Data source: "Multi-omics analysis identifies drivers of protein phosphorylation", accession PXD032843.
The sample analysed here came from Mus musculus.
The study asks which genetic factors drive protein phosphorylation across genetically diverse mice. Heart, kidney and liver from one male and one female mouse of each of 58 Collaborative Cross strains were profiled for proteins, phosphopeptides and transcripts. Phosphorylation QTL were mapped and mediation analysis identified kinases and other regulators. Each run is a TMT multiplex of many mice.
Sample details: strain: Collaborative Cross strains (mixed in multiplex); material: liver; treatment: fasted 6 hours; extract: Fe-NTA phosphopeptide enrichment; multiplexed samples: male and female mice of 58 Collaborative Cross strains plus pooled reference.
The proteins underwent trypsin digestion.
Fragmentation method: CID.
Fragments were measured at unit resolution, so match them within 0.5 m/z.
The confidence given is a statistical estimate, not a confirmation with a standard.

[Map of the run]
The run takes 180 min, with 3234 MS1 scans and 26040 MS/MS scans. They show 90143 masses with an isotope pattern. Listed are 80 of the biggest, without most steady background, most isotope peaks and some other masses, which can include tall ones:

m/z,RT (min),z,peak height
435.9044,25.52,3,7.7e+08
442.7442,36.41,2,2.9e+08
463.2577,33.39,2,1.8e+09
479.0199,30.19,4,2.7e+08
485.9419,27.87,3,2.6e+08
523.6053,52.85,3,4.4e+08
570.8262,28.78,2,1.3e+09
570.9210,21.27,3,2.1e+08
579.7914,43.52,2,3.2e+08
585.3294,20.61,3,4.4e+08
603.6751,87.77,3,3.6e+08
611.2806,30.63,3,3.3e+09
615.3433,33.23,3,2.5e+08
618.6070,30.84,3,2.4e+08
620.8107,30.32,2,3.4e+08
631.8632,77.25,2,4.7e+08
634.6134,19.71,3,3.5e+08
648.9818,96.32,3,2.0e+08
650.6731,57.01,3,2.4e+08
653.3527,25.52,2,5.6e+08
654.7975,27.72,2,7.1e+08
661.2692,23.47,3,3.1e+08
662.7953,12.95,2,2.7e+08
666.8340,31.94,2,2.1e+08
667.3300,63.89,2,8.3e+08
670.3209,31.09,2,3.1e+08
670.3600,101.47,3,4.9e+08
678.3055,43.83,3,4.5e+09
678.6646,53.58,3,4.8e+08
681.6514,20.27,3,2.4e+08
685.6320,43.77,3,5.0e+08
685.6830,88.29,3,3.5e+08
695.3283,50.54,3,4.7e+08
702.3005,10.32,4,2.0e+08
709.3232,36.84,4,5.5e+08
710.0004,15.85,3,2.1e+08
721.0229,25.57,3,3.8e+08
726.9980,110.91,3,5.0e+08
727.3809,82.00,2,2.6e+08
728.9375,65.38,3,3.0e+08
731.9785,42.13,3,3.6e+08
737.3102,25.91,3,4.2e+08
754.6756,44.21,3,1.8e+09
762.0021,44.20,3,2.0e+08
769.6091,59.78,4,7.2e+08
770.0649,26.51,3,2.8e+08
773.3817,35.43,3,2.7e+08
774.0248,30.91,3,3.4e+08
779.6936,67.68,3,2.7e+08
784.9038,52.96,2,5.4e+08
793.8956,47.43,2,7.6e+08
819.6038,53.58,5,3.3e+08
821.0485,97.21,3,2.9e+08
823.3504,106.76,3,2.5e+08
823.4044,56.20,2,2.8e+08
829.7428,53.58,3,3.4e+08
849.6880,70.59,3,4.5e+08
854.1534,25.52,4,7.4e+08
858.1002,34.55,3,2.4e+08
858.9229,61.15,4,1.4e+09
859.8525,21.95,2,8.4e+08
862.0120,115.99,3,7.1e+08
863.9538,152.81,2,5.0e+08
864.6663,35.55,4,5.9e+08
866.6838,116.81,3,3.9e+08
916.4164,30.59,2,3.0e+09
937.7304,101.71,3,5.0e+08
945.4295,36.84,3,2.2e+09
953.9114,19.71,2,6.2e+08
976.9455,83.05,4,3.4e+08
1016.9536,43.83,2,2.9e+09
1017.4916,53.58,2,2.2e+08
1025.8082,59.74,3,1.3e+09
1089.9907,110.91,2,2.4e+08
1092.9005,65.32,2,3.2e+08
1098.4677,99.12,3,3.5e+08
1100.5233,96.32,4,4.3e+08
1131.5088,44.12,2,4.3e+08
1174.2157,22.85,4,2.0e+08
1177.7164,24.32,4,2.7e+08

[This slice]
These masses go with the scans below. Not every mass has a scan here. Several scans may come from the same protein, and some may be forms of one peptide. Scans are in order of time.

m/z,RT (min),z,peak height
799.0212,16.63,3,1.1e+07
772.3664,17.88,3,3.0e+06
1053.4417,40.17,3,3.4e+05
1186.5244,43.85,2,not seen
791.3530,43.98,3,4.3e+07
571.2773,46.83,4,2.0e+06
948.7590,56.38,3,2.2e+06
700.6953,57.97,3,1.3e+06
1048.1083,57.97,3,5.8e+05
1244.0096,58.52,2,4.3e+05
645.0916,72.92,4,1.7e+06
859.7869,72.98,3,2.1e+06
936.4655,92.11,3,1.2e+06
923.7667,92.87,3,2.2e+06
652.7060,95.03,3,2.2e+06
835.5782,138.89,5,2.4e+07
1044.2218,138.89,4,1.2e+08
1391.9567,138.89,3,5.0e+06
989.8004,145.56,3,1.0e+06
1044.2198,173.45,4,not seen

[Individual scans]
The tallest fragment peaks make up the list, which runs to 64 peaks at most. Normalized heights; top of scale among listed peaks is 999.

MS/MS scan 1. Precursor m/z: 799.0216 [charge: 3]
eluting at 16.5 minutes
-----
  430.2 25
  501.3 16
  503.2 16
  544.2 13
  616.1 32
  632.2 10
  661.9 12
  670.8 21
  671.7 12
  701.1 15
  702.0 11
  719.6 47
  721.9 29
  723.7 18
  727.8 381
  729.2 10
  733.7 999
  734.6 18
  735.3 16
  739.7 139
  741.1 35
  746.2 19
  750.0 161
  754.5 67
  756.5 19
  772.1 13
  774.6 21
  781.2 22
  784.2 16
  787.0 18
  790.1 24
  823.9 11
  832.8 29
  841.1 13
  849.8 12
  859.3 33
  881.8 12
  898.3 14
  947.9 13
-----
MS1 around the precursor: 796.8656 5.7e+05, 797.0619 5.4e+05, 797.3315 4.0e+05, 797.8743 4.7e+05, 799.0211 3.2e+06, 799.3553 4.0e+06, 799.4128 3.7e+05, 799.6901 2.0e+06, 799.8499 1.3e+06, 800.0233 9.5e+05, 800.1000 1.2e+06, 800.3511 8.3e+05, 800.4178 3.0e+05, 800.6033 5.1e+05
Best candidate: [+229.1629]-RDDQDEVSS[+79.9663]VRS[+79.9663]EGGTIR
Confidence: very low, 30%
Next best: [+229.1629]-RDDQDEVS[+79.9663]SVRS[+79.9663]EGGTIR, very low, 30%; [+229.1629]-RDDQDEVS[+79.9663]S[+79.9663]VRSEGGTIR, very low, 20%
From: La ribonucleoprotein 1B (Larp1b, F6U5V1)
Fragment ions for the first candidate: 616.1 = b3 | 859.3 = b5 | 430.2 = b5^2 | 741.1 = b17^3 | 781.2 = y7-H2O | 750.0 = b11-H3PO4^2

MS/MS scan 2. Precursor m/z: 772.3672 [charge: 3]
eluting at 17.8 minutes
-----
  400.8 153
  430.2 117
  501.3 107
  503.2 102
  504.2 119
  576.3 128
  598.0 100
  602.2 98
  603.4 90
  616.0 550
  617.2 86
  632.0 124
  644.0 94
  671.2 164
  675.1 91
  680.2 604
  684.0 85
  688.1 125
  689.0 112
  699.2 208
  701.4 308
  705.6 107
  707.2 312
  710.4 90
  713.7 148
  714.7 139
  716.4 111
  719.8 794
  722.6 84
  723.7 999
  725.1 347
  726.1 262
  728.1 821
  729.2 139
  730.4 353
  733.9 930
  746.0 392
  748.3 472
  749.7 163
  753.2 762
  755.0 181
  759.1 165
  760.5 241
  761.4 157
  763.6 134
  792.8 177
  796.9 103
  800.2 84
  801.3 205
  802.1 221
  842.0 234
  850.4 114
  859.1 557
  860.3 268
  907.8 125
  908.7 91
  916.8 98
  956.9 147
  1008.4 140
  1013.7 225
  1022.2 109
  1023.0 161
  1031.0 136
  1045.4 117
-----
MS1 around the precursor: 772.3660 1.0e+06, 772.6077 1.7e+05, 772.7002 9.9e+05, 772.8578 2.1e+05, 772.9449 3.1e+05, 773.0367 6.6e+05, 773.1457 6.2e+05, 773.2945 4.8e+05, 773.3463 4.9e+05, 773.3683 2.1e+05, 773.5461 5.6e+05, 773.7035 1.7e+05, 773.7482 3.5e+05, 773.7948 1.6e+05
Best candidate: [+229.1629]-RDDQDEVSS[+79.9663]VRSEGGTIR
Confidence: low, 50%
Next best: [+229.1629]-RDDQDEVS[+79.9663]SVRSEGGTIR, very low, 30%; [+229.1629]-RDDQDEVSSVRS[+79.9663]EGGTIR, very low, 10%
From: La ribonucleoprotein 1B (Larp1b, F6U5V1)
Fragment ions for the first candidate: 503.2 = y5 | 632.0 = y6 | 850.4 = y15^2 | 907.8 = y16^2 | 616.0 = b3 | 859.1 = b5 | 430.2 = b5^2 | 671.2 = b9^2 | 749.7 = b11-H3PO4^2 | 617.2 = b3 isotope | 860.3 = b5 isotope

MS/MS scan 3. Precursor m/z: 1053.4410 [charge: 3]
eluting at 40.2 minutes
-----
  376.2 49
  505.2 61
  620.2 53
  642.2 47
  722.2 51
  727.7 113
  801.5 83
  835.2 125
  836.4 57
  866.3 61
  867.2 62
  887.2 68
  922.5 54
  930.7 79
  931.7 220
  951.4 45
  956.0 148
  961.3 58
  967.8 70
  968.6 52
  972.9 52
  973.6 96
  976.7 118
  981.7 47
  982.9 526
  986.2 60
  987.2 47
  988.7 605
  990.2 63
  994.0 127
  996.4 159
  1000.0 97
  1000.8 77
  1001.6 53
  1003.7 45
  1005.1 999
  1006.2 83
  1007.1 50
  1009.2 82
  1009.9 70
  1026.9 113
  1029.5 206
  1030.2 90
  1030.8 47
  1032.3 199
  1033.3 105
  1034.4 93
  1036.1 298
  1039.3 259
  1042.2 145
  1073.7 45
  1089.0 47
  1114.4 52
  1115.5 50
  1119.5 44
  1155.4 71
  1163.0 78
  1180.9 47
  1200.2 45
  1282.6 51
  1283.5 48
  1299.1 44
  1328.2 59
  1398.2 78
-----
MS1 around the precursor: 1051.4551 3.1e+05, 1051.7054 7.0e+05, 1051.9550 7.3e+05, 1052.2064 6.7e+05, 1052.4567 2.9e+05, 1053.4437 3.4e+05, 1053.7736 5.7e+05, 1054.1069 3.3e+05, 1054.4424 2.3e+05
Best candidate: [+229.1629]-QQHVISTEEGDM[+15.9949]MET[+79.9663]NS[+79.9663]TDDEK[+229.1629]
Confidence: low, 45%
Next best: [+229.1629]-QQHVISTEEGDMM[+15.9949]ET[+79.9663]NS[+79.9663]TDDEK[+229.1629], low, 40%; [+229.1629]-QQHVISTEEGDM[+15.9949]MET[+79.9663]NST[+79.9663]DDEK[+229.1629], very low, 5%
From: Histone deacetylase complex subunit SAP130 (Sap130, Q8BIH0)
Fragment ions for the first candidate: 376.2 = y1 | 505.2 = y2 | 922.5 = b6 | 727.7 = b11^2 | 866.3 = b13^2 | 1029.5 = b16-H3PO4^2

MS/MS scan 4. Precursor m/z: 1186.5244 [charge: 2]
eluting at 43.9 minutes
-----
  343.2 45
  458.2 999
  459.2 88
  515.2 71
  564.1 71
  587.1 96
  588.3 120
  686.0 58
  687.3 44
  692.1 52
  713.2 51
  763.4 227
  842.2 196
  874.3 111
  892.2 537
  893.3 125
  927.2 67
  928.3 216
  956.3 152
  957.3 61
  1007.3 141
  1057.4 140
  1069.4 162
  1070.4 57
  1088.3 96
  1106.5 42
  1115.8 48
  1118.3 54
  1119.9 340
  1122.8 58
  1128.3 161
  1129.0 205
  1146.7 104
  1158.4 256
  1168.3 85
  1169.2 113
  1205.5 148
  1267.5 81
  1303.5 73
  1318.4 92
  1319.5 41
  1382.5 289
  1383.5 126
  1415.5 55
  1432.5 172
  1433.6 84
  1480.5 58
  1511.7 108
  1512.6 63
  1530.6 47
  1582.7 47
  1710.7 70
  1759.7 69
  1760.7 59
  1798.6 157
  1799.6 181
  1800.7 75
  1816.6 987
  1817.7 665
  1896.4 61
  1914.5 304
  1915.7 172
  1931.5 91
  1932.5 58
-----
Best candidate: [+229.1629]-LDGPTENIS[+79.9663]EDEAQSSSQR
Confidence: very high, 99%
From: La ribonucleoprotein 1B (Larp1b, F6U5V1)
Fragment ions: 564.1 = y5 | 692.1 = y6 | 763.4 = y7 | 892.2 = y8 | 1007.3 = y9 | 1303.5 = y11 | 1530.6 = y13 | 1914.5 = y17 | 343.2 = b1 | 458.2 = b2 | 515.2 = b3 | 713.2 = b5 | 842.2 = b6 | 956.3 = b7 | 1069.4 = b8 | 1480.5 = b11 | 874.3 = y8-H2O | 1118.3 = y10-H2O | 1318.4 = y12-H3PO4 | 1432.5 = y13-H3PO4 | 1759.7 = y16-H3PO4 | 1816.6 = y17-H3PO4 | 1267.5 = b10-H3PO4 | 1382.5 = b11-H3PO4 | 1511.7 = b12-H3PO4 | 1582.7 = b13-H3PO4 | 1710.7 = b14-H3PO4 | 928.3 = a7 | 459.2 = b2 isotope | 893.3 = y8 isotope | 957.3 = b7 isotope | 1070.4 = b8 isotope | 1319.5 = y12-H3PO4 isotope | 1383.5 = b11-H3PO4 isotope | 1433.6 = y13-H3PO4 isotope | 1512.6 = b12-H3PO4 isotope | 1760.7 = y16-H3PO4 isotope | 1817.7 = y17-H3PO4 isotope

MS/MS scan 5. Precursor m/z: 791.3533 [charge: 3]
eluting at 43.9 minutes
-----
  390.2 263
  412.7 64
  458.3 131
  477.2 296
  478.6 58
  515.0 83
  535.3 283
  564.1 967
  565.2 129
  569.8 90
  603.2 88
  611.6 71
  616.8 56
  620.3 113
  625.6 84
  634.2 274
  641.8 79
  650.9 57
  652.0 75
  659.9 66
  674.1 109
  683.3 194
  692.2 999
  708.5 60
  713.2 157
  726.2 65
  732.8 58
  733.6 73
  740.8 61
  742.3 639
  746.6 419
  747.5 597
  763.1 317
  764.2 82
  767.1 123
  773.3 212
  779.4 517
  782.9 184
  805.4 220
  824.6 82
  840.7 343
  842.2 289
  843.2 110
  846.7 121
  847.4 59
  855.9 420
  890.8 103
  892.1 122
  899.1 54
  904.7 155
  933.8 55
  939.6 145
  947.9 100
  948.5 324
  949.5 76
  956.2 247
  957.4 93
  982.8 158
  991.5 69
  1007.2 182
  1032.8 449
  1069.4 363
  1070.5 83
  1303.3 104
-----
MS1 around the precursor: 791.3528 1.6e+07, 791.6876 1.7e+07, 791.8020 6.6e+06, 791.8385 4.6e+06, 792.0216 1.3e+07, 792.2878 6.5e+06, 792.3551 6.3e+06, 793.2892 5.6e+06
The same neutral mass as scan 4, in a different charge state and at about the same time. Shared peaks include scan 4's b7, b8, y5, y6, y7, y8, y9 and y11.
Best candidate: [+229.1629]-LDGPTENIS[+79.9663]EDEAQSSSQR
Confidence: very high, 99%
From: La ribonucleoprotein 1B (Larp1b, F6U5V1)
Fragment ions: 390.2 = y3 | 477.2 = y4 | 564.1 = y5 | 692.2 = y6 | 763.1 = y7 | 892.1 = y8 | 1007.2 = y9 | 1303.3 = y11 | 652.0 = y11^2 | 708.5 = y12^2 | 458.3 = b2 | 515.0 = b3 | 713.2 = b5 | 842.2 = b6 | 956.2 = b7 | 1069.4 = b8 | 535.3 = b8^2 | 683.3 = b10^2 | 740.8 = b11^2 | 805.4 = b12^2 | 840.7 = b13^2 | 904.7 = b14^2 | 948.5 = b15^2 | 603.2 = y11-H3PO4^2 | 659.9 = y12-H3PO4^2 | 569.8 = b9-H3PO4^2 | 634.2 = b10-H3PO4^2 | 855.9 = b14-H3PO4^2 | 899.1 = b15-H3PO4^2 | 982.8 = b16-H2O^2 | 674.1 = y6-H2O or b10-H2O^2 | 565.2 = y5 isotope | 764.2 = y7 isotope | 843.2 = b6 isotope | 957.4 = b7 isotope | 1070.5 = b8 isotope

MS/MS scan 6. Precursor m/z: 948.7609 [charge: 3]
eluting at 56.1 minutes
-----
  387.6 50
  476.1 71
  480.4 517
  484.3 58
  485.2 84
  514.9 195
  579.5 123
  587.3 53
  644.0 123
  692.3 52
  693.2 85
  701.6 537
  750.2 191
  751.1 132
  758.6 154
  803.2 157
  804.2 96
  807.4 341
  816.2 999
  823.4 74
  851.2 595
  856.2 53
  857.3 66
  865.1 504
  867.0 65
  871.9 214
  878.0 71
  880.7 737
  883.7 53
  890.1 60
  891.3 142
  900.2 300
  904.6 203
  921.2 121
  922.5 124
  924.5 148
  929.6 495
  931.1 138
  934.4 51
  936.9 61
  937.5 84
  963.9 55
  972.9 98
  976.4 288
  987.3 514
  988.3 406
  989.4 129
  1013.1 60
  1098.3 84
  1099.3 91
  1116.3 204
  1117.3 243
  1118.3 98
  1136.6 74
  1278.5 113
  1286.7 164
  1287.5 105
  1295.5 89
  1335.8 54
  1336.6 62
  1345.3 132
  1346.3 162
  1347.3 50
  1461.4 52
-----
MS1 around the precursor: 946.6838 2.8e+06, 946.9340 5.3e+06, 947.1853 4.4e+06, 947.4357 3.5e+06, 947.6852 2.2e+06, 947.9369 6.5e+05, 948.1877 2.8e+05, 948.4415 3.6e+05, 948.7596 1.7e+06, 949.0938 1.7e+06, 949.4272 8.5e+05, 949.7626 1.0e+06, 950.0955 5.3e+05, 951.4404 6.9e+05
Best candidate: [+229.1629]-K[+229.1629]VSADS[+79.9663]EEDNDEPSPTEWDR
Confidence: high, 95%
From: WASP homolog-associated protein with actin, membranes and microtubules (Whamm, Q571B6)
Fragment ions: 476.1 = y3 | 803.2 = y6 | 890.1 = y7 | 987.3 = y8 | 1116.3 = y9 | 1345.3 = y11 | 587.3 = b1 | 480.4 = b5^2 | 693.2 = b8^2 | 750.2 = b9^2 | 807.4 = b10^2 | 865.1 = b11^2 | 929.6 = b12^2 | 1278.5 = b18^2 | 1335.8 = b19^2 | 1099.3 = y9-NH3 | 934.4 = y15-H2O^2 | 514.9 = b6-H3PO4^2 | 579.5 = b7-H3PO4^2 | 644.0 = b8-H3PO4^2 | 701.6 = b9-H3PO4^2 | 758.6 = b10-H3PO4^2 | 816.2 = b11-H3PO4^2 | 880.7 = b12-H3PO4^2 | 972.9 = b14-H3PO4^2 | 1098.3 = y9-H2O or a6 | 1286.7 = b19-H3PO4^2 or b8-H3PO4 | 804.2 = y6 isotope | 988.3 = y8 isotope

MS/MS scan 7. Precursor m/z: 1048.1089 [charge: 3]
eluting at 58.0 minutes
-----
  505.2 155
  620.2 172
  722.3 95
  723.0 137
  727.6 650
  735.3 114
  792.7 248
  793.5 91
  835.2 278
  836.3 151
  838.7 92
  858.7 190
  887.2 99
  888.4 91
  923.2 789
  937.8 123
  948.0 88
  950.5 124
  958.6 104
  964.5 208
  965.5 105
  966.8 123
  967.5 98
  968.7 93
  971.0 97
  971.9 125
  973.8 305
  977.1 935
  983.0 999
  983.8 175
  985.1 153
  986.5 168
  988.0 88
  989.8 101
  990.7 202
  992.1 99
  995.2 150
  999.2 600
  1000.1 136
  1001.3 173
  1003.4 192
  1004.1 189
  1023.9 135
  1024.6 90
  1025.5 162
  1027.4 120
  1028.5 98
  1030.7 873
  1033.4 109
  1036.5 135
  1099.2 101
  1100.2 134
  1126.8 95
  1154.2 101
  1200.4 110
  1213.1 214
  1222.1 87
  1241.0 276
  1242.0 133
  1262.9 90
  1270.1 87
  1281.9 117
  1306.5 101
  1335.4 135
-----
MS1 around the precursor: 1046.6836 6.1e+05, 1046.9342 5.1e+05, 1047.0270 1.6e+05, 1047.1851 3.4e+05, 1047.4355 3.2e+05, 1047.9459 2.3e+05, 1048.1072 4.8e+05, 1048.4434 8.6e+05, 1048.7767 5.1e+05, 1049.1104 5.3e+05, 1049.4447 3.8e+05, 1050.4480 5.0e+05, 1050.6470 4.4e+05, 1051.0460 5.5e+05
Best candidate: [+229.1629]-QQHVISTEEGDMMET[+79.9663]NS[+79.9663]TDDEK[+229.1629]
Confidence: moderate, 75%
Next best: [+229.1629]-QQHVISTEEGDMMETNS[+79.9663]T[+79.9663]DDEK[+229.1629], very low, 15%; [+229.1629]-QQHVISTEEGDMMET[+79.9663]NST[+79.9663]DDEK[+229.1629], very low, 10%
From: Histone deacetylase complex subunit SAP130 (Sap130, Q8BIH0)
Fragment ions for the first candidate: 505.2 = y2 | 620.2 = y3 | 735.3 = y4 | 836.3 = y5 | 1003.4 = y6 | 722.3 = b4 | 727.6 = b11^2 | 792.7 = b12^2 | 1200.4 = y8-H3PO4 | 964.5 = b15-H3PO4^2 | 1213.1 = b19-H3PO4^2 | 1154.2 = y17^2 or b17^2

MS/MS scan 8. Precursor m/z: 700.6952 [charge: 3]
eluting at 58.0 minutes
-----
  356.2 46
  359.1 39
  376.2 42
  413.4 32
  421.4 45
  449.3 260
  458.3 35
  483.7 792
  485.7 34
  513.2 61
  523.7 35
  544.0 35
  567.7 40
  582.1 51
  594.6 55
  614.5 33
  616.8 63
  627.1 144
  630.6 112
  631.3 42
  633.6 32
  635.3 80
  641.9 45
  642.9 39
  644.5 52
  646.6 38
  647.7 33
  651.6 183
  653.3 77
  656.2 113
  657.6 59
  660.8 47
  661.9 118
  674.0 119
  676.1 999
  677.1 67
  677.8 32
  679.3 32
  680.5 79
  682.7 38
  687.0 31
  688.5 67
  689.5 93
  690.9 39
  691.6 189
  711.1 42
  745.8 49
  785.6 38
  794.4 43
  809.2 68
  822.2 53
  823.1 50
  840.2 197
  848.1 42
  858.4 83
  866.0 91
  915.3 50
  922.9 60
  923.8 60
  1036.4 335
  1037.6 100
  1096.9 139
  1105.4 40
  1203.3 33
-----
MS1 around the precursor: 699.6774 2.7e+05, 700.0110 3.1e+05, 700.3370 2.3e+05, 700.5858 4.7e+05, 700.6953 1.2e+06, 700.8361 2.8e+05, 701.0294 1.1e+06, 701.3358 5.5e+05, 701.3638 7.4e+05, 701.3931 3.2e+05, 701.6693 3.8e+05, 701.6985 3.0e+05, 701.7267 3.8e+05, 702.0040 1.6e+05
Best candidate: [+229.1629]-EPVRADS[+79.9663]PVPTEQLPR
Confidence: very high, 99%
From: Mediator of RNA polymerase II transcription subunit 26 (Med26, Q7TN02)
Fragment ions: 513.2 = y4 | 840.2 = y7 | 1036.4 = y9 | 1203.3 = y10 | 359.1 = b1 | 449.3 = b6^2 | 679.3 = b10^2 | 794.4 = b12^2 | 858.4 = b13^2 | 483.7 = b7-H3PO4^2 | 809.2 = b13-H3PO4^2 | 866.0 = b14-H3PO4^2 | 630.6 = b10-H3PO4^2 or b9^2 | 1037.6 = y9 isotope

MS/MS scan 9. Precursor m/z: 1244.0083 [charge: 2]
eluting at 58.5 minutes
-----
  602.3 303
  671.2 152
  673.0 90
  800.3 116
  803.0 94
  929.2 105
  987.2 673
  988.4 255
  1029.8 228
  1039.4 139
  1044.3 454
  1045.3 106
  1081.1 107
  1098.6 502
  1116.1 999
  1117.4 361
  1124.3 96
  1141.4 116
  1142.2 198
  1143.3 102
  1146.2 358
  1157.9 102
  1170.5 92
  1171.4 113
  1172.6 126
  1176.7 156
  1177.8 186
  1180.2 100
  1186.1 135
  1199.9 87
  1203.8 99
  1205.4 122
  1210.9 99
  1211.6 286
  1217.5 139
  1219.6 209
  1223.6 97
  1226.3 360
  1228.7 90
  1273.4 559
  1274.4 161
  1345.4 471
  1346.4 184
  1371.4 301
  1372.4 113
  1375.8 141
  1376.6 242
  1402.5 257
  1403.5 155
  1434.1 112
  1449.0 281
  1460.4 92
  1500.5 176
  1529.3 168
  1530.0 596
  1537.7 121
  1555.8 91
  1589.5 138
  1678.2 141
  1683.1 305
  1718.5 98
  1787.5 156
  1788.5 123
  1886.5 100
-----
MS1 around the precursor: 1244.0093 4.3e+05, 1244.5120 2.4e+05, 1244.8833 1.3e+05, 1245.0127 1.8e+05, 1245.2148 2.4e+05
Best candidate: [+229.1629]-VSADS[+79.9663]EEDNDEPSPTEWDR
Confidence: high, 90%
From: WASP homolog-associated protein with actin, membranes and microtubules (Whamm, Q571B6)
Fragment ions: 987.2 = y8 | 1345.4 = y11 | 1460.4 = y12 | 1589.5 = y13 | 1718.5 = y14 | 602.3 = b4 | 1142.2 = b8 | 1371.4 = b10 | 1500.5 = b11 | 671.2 = b5-H3PO4 | 800.3 = b6-H3PO4 | 929.2 = b7-H3PO4 | 1044.3 = b8-H3PO4 | 1124.3 = b8-H2O | 1273.4 = b10-H3PO4 | 1402.5 = b11-H3PO4 | 988.4 = y8 isotope | 1045.3 = b8-H3PO4 isotope | 1143.3 = b8 isotope | 1274.4 = b10-H3PO4 isotope | 1346.4 = y11 isotope | 1372.4 = b10 isotope | 1403.5 = b11-H3PO4 isotope

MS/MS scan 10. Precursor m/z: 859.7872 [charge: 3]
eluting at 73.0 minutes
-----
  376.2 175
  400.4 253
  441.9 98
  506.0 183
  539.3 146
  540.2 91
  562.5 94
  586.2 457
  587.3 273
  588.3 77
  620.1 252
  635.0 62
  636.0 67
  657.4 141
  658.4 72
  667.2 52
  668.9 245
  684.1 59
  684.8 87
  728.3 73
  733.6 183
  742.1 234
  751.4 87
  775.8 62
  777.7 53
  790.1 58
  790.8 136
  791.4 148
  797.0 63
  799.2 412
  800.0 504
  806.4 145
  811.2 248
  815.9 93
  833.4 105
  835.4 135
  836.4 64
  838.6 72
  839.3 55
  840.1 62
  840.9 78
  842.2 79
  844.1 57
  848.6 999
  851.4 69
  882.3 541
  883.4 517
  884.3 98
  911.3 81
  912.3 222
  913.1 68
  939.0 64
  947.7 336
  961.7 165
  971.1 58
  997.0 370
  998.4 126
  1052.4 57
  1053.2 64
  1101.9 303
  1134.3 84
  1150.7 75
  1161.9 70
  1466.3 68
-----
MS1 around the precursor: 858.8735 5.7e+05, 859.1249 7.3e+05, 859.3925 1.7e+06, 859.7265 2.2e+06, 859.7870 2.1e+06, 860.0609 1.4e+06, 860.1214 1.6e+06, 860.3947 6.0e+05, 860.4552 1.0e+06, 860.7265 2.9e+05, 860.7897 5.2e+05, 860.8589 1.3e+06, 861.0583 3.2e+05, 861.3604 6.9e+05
Best candidate: [+229.1629]-K[+229.1629]PDQT[+79.9663]LDEDDPGAAPLK[+229.1629]
Confidence: very high, 99%
From: Basigin (Bsg, P18572)
Fragment ions: 376.2 = y1 | 586.2 = y3 | 657.4 = y4 | 728.3 = y5 | 882.3 = y7 | 441.9 = y7^2 | 400.4 = b3^2 | 668.9 = b7^2 | 733.6 = b8^2 | 790.8 = b9^2 | 848.6 = b10^2 | 1101.9 = b16^2 | 840.9 = y14-H3PO4^2 | 506.0 = b5-H3PO4^2 | 562.5 = b6-H3PO4^2 | 620.1 = b7-H3PO4^2 | 684.8 = b8-H3PO4^2 | 742.1 = b9-H3PO4^2 | 839.3 = b10-H2O^2 | 912.3 = b13-H3PO4^2 | 1052.4 = b16-H3PO4^2 | 799.2 = b3 or b10-H3PO4^2 | 947.7 = y15^2 or b14-H3PO4^2 | 658.4 = y4 isotope

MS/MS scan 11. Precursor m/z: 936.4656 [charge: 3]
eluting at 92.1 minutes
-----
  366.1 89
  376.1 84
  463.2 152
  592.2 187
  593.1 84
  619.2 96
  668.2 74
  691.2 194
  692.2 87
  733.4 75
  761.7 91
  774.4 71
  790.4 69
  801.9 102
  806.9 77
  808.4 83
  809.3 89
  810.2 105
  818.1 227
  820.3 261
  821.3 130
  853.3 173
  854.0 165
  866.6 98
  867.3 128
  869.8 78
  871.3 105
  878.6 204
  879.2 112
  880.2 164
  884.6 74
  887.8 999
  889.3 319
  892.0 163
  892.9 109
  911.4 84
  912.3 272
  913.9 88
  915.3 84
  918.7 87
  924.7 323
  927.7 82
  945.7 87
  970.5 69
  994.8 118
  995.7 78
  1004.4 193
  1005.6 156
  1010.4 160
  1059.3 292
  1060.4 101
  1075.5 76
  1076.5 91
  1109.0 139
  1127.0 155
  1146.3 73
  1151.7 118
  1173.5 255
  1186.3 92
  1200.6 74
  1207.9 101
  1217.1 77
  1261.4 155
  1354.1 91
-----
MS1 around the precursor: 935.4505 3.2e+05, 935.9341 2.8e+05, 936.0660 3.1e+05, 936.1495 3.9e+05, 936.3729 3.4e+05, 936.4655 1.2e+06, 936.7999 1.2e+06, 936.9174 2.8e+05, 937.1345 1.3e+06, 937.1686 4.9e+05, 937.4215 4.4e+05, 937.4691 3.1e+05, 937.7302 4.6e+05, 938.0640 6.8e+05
Best candidate: [+229.1629]-EESTGPS[+79.9663]PTHTGELAAIEVESK[+229.1629]
Confidence: moderate, 80%
Next best: [+229.1629]-EESTGPSPT[+79.9663]HTGELAAIEVESK[+229.1629], very low, 10%; [+229.1629]-EES[+79.9663]TGPSPTHTGELAAIEVESK[+229.1629], very low, 5%
From: Sorting nexin-15 (Snx15, Q91WE1)
Fragment ions for the first candidate: 376.1 = y1 | 463.2 = y2 | 592.2 = y3 | 691.2 = y4 | 820.3 = y5 | 1004.4 = y7 | 1075.5 = y8 | 806.9 = y13^2 | 733.4 = b5 | 810.2 = b13^2 | 994.8 = b17^2 | 668.2 = b11-H3PO4^2 | 761.7 = b13-H3PO4^2 | 818.1 = b14-H3PO4^2 | 853.3 = b15-H3PO4^2 | 889.3 = b16-H3PO4^2 | 1059.3 = b18^2 or b19-H3PO4^2 | 593.1 = y3 isotope | 692.2 = y4 isotope | 821.3 = y5 isotope | 1005.6 = y7 isotope

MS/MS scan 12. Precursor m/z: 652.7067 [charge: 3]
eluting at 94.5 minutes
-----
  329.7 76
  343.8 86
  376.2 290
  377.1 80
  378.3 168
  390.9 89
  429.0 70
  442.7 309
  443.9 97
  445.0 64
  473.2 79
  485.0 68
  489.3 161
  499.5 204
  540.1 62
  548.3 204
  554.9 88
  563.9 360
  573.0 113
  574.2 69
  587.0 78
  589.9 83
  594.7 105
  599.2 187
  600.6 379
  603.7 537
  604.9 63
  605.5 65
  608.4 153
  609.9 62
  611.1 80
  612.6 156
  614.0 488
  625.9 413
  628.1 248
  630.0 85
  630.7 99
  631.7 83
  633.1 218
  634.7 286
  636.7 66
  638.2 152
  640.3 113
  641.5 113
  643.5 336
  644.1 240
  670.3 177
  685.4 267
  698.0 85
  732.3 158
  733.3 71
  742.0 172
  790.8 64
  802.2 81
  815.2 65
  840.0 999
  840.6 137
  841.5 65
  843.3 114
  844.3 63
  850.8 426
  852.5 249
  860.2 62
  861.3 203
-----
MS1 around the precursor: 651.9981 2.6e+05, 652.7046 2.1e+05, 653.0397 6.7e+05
Best candidate: [+229.1629]-K[+229.1629]GWELQS[+79.9663]RGK[+229.1629]
Confidence: very high, 98%
From: Ubiquitin carboxyl-terminal hydrolase 42 (Usp42, B2RQC2)
Fragment ions: 376.2 = y1 | 442.7 = y5^2 | 499.5 = y6^2 | 563.9 = y7^2 | 685.4 = y9^2 | 600.6 = b6^2 | 329.7 = y4-H3PO4^2 | 742.0 = b9-H3PO4^2 | 377.1 = y1 isotope

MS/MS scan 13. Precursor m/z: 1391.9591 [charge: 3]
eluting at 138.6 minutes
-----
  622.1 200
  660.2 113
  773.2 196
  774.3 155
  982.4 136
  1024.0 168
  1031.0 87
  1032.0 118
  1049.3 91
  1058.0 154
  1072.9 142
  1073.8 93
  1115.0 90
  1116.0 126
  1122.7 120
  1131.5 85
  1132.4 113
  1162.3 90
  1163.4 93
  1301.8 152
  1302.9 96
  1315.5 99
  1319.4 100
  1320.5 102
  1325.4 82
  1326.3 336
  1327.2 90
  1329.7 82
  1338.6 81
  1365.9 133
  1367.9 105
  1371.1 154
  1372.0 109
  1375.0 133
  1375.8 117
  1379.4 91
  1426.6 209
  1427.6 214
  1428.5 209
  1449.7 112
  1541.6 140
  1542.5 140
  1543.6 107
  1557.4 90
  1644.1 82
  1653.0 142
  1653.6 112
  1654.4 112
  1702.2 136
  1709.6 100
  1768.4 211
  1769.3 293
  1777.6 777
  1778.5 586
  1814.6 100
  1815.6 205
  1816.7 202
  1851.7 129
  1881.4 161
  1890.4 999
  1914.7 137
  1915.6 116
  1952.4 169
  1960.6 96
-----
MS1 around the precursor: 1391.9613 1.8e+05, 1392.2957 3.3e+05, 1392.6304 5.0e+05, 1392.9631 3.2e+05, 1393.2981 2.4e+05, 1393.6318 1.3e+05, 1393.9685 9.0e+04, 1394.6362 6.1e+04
Best candidate: [+229.1629]-S[+79.9663]PQPPVEEEDEHFDDTVVC[+57.0215]LDTYNC[+57.0215]DLHFK[+229.1629]
Confidence: very high, 98%
From: Heterogeneous nuclear ribonucleoprotein U (Hnrnpu, Q8VEK3)
Fragment ions: 660.2 = y3 | 773.2 = y4 | 1162.3 = y7 | 1325.4 = y8 | 1426.6 = y9 | 1541.6 = y10 | 1814.6 = y12 | 1115.0 = y16^2 | 1379.4 = y20^2 | 622.1 = b3 | 1031.0 = b15^2 | 1644.1 = b25^2 | 1319.4 = b10-H3PO4 | 1777.6 = b28-H3PO4^2 | 1890.4 = b29-H2O^2 | 1320.5 = b10-H3PO4 isotope | 1542.5 = y10 isotope

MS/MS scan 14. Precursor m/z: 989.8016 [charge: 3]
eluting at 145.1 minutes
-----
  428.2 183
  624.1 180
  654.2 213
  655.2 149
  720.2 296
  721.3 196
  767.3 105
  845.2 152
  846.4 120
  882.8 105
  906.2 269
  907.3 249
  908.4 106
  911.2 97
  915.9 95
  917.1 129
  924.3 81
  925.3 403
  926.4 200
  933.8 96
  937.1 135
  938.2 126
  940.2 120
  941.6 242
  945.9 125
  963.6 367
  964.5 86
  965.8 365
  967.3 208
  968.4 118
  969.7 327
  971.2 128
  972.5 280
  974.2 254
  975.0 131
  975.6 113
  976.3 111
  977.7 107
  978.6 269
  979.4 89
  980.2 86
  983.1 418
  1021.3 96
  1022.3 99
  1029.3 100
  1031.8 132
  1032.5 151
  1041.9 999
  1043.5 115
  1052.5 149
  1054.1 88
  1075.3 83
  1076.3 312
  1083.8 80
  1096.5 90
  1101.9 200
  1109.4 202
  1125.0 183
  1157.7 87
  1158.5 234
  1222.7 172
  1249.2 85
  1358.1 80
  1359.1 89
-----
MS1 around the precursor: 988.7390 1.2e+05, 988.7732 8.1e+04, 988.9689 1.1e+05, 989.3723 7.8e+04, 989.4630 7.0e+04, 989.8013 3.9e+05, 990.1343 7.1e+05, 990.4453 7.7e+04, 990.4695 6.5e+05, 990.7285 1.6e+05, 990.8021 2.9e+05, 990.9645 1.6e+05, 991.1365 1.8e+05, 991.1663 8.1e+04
Best candidate: [+229.1629]-YIVDADDRSGEYS[+79.9663]C[+57.0215]IFLPEPVGR
Confidence: moderate, 70%
Next best: [+229.1629]-YIVDADDRS[+79.9663]GEYSC[+57.0215]IFLPEPVGR, very low, 10%; [+229.1629]-YIVDADDRSGEY[+79.9663]SC[+57.0215]IFLPEPVGR, very low, 5%
From: Basigin (Bsg, P18572)
Fragment ions for the first candidate: 428.2 = y4 | 654.2 = y6 | 767.3 = y7 | 720.2 = b4 | 906.2 = b6 | 1021.3 = b7 | 1157.7 = b17^2 | 925.3 = y16-H3PO4^2 | 978.6 = b15-H3PO4^2

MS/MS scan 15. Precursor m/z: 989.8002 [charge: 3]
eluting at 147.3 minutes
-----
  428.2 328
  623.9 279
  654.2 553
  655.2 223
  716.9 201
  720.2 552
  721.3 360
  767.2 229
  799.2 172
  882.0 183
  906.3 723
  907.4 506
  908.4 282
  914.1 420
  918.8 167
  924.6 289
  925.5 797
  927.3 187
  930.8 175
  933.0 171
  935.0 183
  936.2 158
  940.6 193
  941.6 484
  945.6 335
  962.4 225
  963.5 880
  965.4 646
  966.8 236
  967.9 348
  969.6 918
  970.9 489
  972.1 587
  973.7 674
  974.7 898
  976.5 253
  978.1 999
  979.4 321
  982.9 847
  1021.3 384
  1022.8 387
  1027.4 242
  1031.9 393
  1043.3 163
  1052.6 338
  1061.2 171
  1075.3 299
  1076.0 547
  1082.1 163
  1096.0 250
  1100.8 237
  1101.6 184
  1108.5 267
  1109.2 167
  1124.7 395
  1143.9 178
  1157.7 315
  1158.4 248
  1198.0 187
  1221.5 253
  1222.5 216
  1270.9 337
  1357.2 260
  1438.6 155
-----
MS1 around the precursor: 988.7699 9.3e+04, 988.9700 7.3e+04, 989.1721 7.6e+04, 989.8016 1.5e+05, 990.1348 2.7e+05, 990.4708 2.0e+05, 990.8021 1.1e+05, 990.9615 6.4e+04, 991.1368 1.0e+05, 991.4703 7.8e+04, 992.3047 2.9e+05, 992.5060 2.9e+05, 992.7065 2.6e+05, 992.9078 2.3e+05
Best candidate: [+229.1629]-YIVDADDRS[+79.9663]GEYSC[+57.0215]IFLPEPVGR
Confidence: low, 50%
Next best: [+229.1629]-YIVDADDRSGEYS[+79.9663]C[+57.0215]IFLPEPVGR, very low, 35%
From: Basigin (Bsg, P18572)
Fragment ions for the first candidate: 428.2 = y4 | 654.2 = y6 | 767.2 = y7 | 1027.4 = y9 | 973.7 = y16^2 | 1031.9 = y17^2 | 1124.7 = y19^2 | 720.2 = b4 | 906.3 = b6 | 1021.3 = b7 | 970.9 = b14^2 | 1100.8 = b16^2 | 1157.7 = b17^2 | 1270.9 = b19^2 | 1075.3 = y19-H3PO4^2 | 623.9 = b9-H3PO4^2 | 716.9 = b11-H3PO4^2 | 1108.5 = b17-H3PO4^2 | 1221.5 = b19-H3PO4^2 | 655.2 = y6 isotope | 907.4 = b6 isotope

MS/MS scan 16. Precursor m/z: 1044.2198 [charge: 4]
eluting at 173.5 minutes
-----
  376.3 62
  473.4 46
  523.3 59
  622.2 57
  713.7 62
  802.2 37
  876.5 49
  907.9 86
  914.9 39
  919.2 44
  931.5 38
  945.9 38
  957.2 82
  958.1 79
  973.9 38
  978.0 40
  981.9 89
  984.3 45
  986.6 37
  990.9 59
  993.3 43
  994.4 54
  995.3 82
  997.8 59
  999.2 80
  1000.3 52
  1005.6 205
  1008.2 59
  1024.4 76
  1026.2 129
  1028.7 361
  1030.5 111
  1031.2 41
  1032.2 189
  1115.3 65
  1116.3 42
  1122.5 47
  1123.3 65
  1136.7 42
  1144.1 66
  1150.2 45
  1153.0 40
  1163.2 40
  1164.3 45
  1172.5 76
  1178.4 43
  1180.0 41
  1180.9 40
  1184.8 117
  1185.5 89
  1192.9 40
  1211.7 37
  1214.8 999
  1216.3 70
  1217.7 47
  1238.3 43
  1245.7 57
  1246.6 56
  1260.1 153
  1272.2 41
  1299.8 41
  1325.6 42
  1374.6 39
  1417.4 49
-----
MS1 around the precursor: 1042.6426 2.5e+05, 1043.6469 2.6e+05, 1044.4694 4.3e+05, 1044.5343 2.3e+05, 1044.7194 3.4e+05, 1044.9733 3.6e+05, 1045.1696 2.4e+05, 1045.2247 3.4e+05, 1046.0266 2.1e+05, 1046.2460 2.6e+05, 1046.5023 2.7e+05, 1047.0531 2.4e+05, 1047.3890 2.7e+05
Best candidate: [+229.1629]-S[+79.9663]PQPPVEEEDEHFDDTVVC[+57.0215]LDTYNC[+57.0215]DLHFK[+229.1629]
Confidence: very high, 98%
From: Heterogeneous nuclear ribonucleoprotein U (Hnrnpu, Q8VEK3)
Fragment ions: 376.3 = y1 | 523.3 = y2 | 907.9 = y12^2 | 1115.3 = y16^2 | 1260.1 = y29^3 | 622.2 = b3 | 1374.6 = b21^2 | 1030.5 = y6-H2O | 995.3 = y22-H2O^3 | 981.9 = b15-H3PO4^2 | 1211.7 = b19-H3PO4^2

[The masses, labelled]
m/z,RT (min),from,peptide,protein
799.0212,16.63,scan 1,[+229.1629]-RDDQDEVSS[+79.9663]VRS[+79.9663]EGGTIR (site uncertain),Larp1b
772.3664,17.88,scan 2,[+229.1629]-RDDQDEVSS[+79.9663]VRSEGGTIR (site uncertain),Larp1b
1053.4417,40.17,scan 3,[+229.1629]-QQHVISTEEGDM[+15.9949]MET[+79.9663]NS[+79.9663]TDDEK[+229.1629] (site uncertain),Sap130
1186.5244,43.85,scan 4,[+229.1629]-LDGPTENIS[+79.9663]EDEAQSSSQR,Larp1b
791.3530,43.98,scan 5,[+229.1629]-LDGPTENIS[+79.9663]EDEAQSSSQR,Larp1b
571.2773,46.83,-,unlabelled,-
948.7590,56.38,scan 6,[+229.1629]-K[+229.1629]VSADS[+79.9663]EEDNDEPSPTEWDR,Whamm
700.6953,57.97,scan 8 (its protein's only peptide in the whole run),[+229.1629]-EPVRADS[+79.9663]PVPTEQLPR,Med26 (rests on one peptide)
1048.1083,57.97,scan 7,[+229.1629]-QQHVISTEEGDMMET[+79.9663]NS[+79.9663]TDDEK[+229.1629] (site uncertain),Sap130
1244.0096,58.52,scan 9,[+229.1629]-VSADS[+79.9663]EEDNDEPSPTEWDR,Whamm
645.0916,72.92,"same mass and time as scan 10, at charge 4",[+229.1629]-K[+229.1629]PDQT[+79.9663]LDEDDPGAAPLK[+229.1629],Bsg
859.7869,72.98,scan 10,[+229.1629]-K[+229.1629]PDQT[+79.9663]LDEDDPGAAPLK[+229.1629],Bsg
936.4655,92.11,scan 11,[+229.1629]-EESTGPS[+79.9663]PTHTGELAAIEVESK[+229.1629] (site uncertain),Snx15
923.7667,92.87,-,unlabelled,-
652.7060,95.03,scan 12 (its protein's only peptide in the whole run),[+229.1629]-K[+229.1629]GWELQS[+79.9663]RGK[+229.1629],Usp42 (rests on one peptide)
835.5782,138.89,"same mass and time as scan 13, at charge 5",[+229.1629]-S[+79.9663]PQPPVEEEDEHFDDTVVC[+57.0215]LDTYNC[+57.0215]DLHFK[+229.1629],Hnrnpu
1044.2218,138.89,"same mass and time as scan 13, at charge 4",[+229.1629]-S[+79.9663]PQPPVEEEDEHFDDTVVC[+57.0215]LDTYNC[+57.0215]DLHFK[+229.1629],Hnrnpu
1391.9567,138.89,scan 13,[+229.1629]-S[+79.9663]PQPPVEEEDEHFDDTVVC[+57.0215]LDTYNC[+57.0215]DLHFK[+229.1629],Hnrnpu
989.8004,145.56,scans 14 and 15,[+229.1629]-YIVDADDRSGEYS[+79.9663]C[+57.0215]IFLPEPVGR (site uncertain),Bsg
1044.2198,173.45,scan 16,[+229.1629]-S[+79.9663]PQPPVEEEDEHFDDTVVC[+57.0215]LDTYNC[+57.0215]DLHFK[+229.1629],Hnrnpu

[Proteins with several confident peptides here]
- Scans 1, 2, 4 and 5: 2 peptides of La ribonucleoprotein 1B (Larp1b, F6U5V1). These scans cover residues 258-276 and 334-351 of its 541 residues.
- Scans 6 and 9: 2 peptides of WASP homolog-associated protein with actin, membranes and microtubules (Whamm, Q571B6). These scans cover residues 774-793 of its 793 residues.
- Scans 10, 14 and 15: 2 peptides of Basigin (Bsg, P18572). These scans cover residues 190-212 and 354-370 of its 389 residues.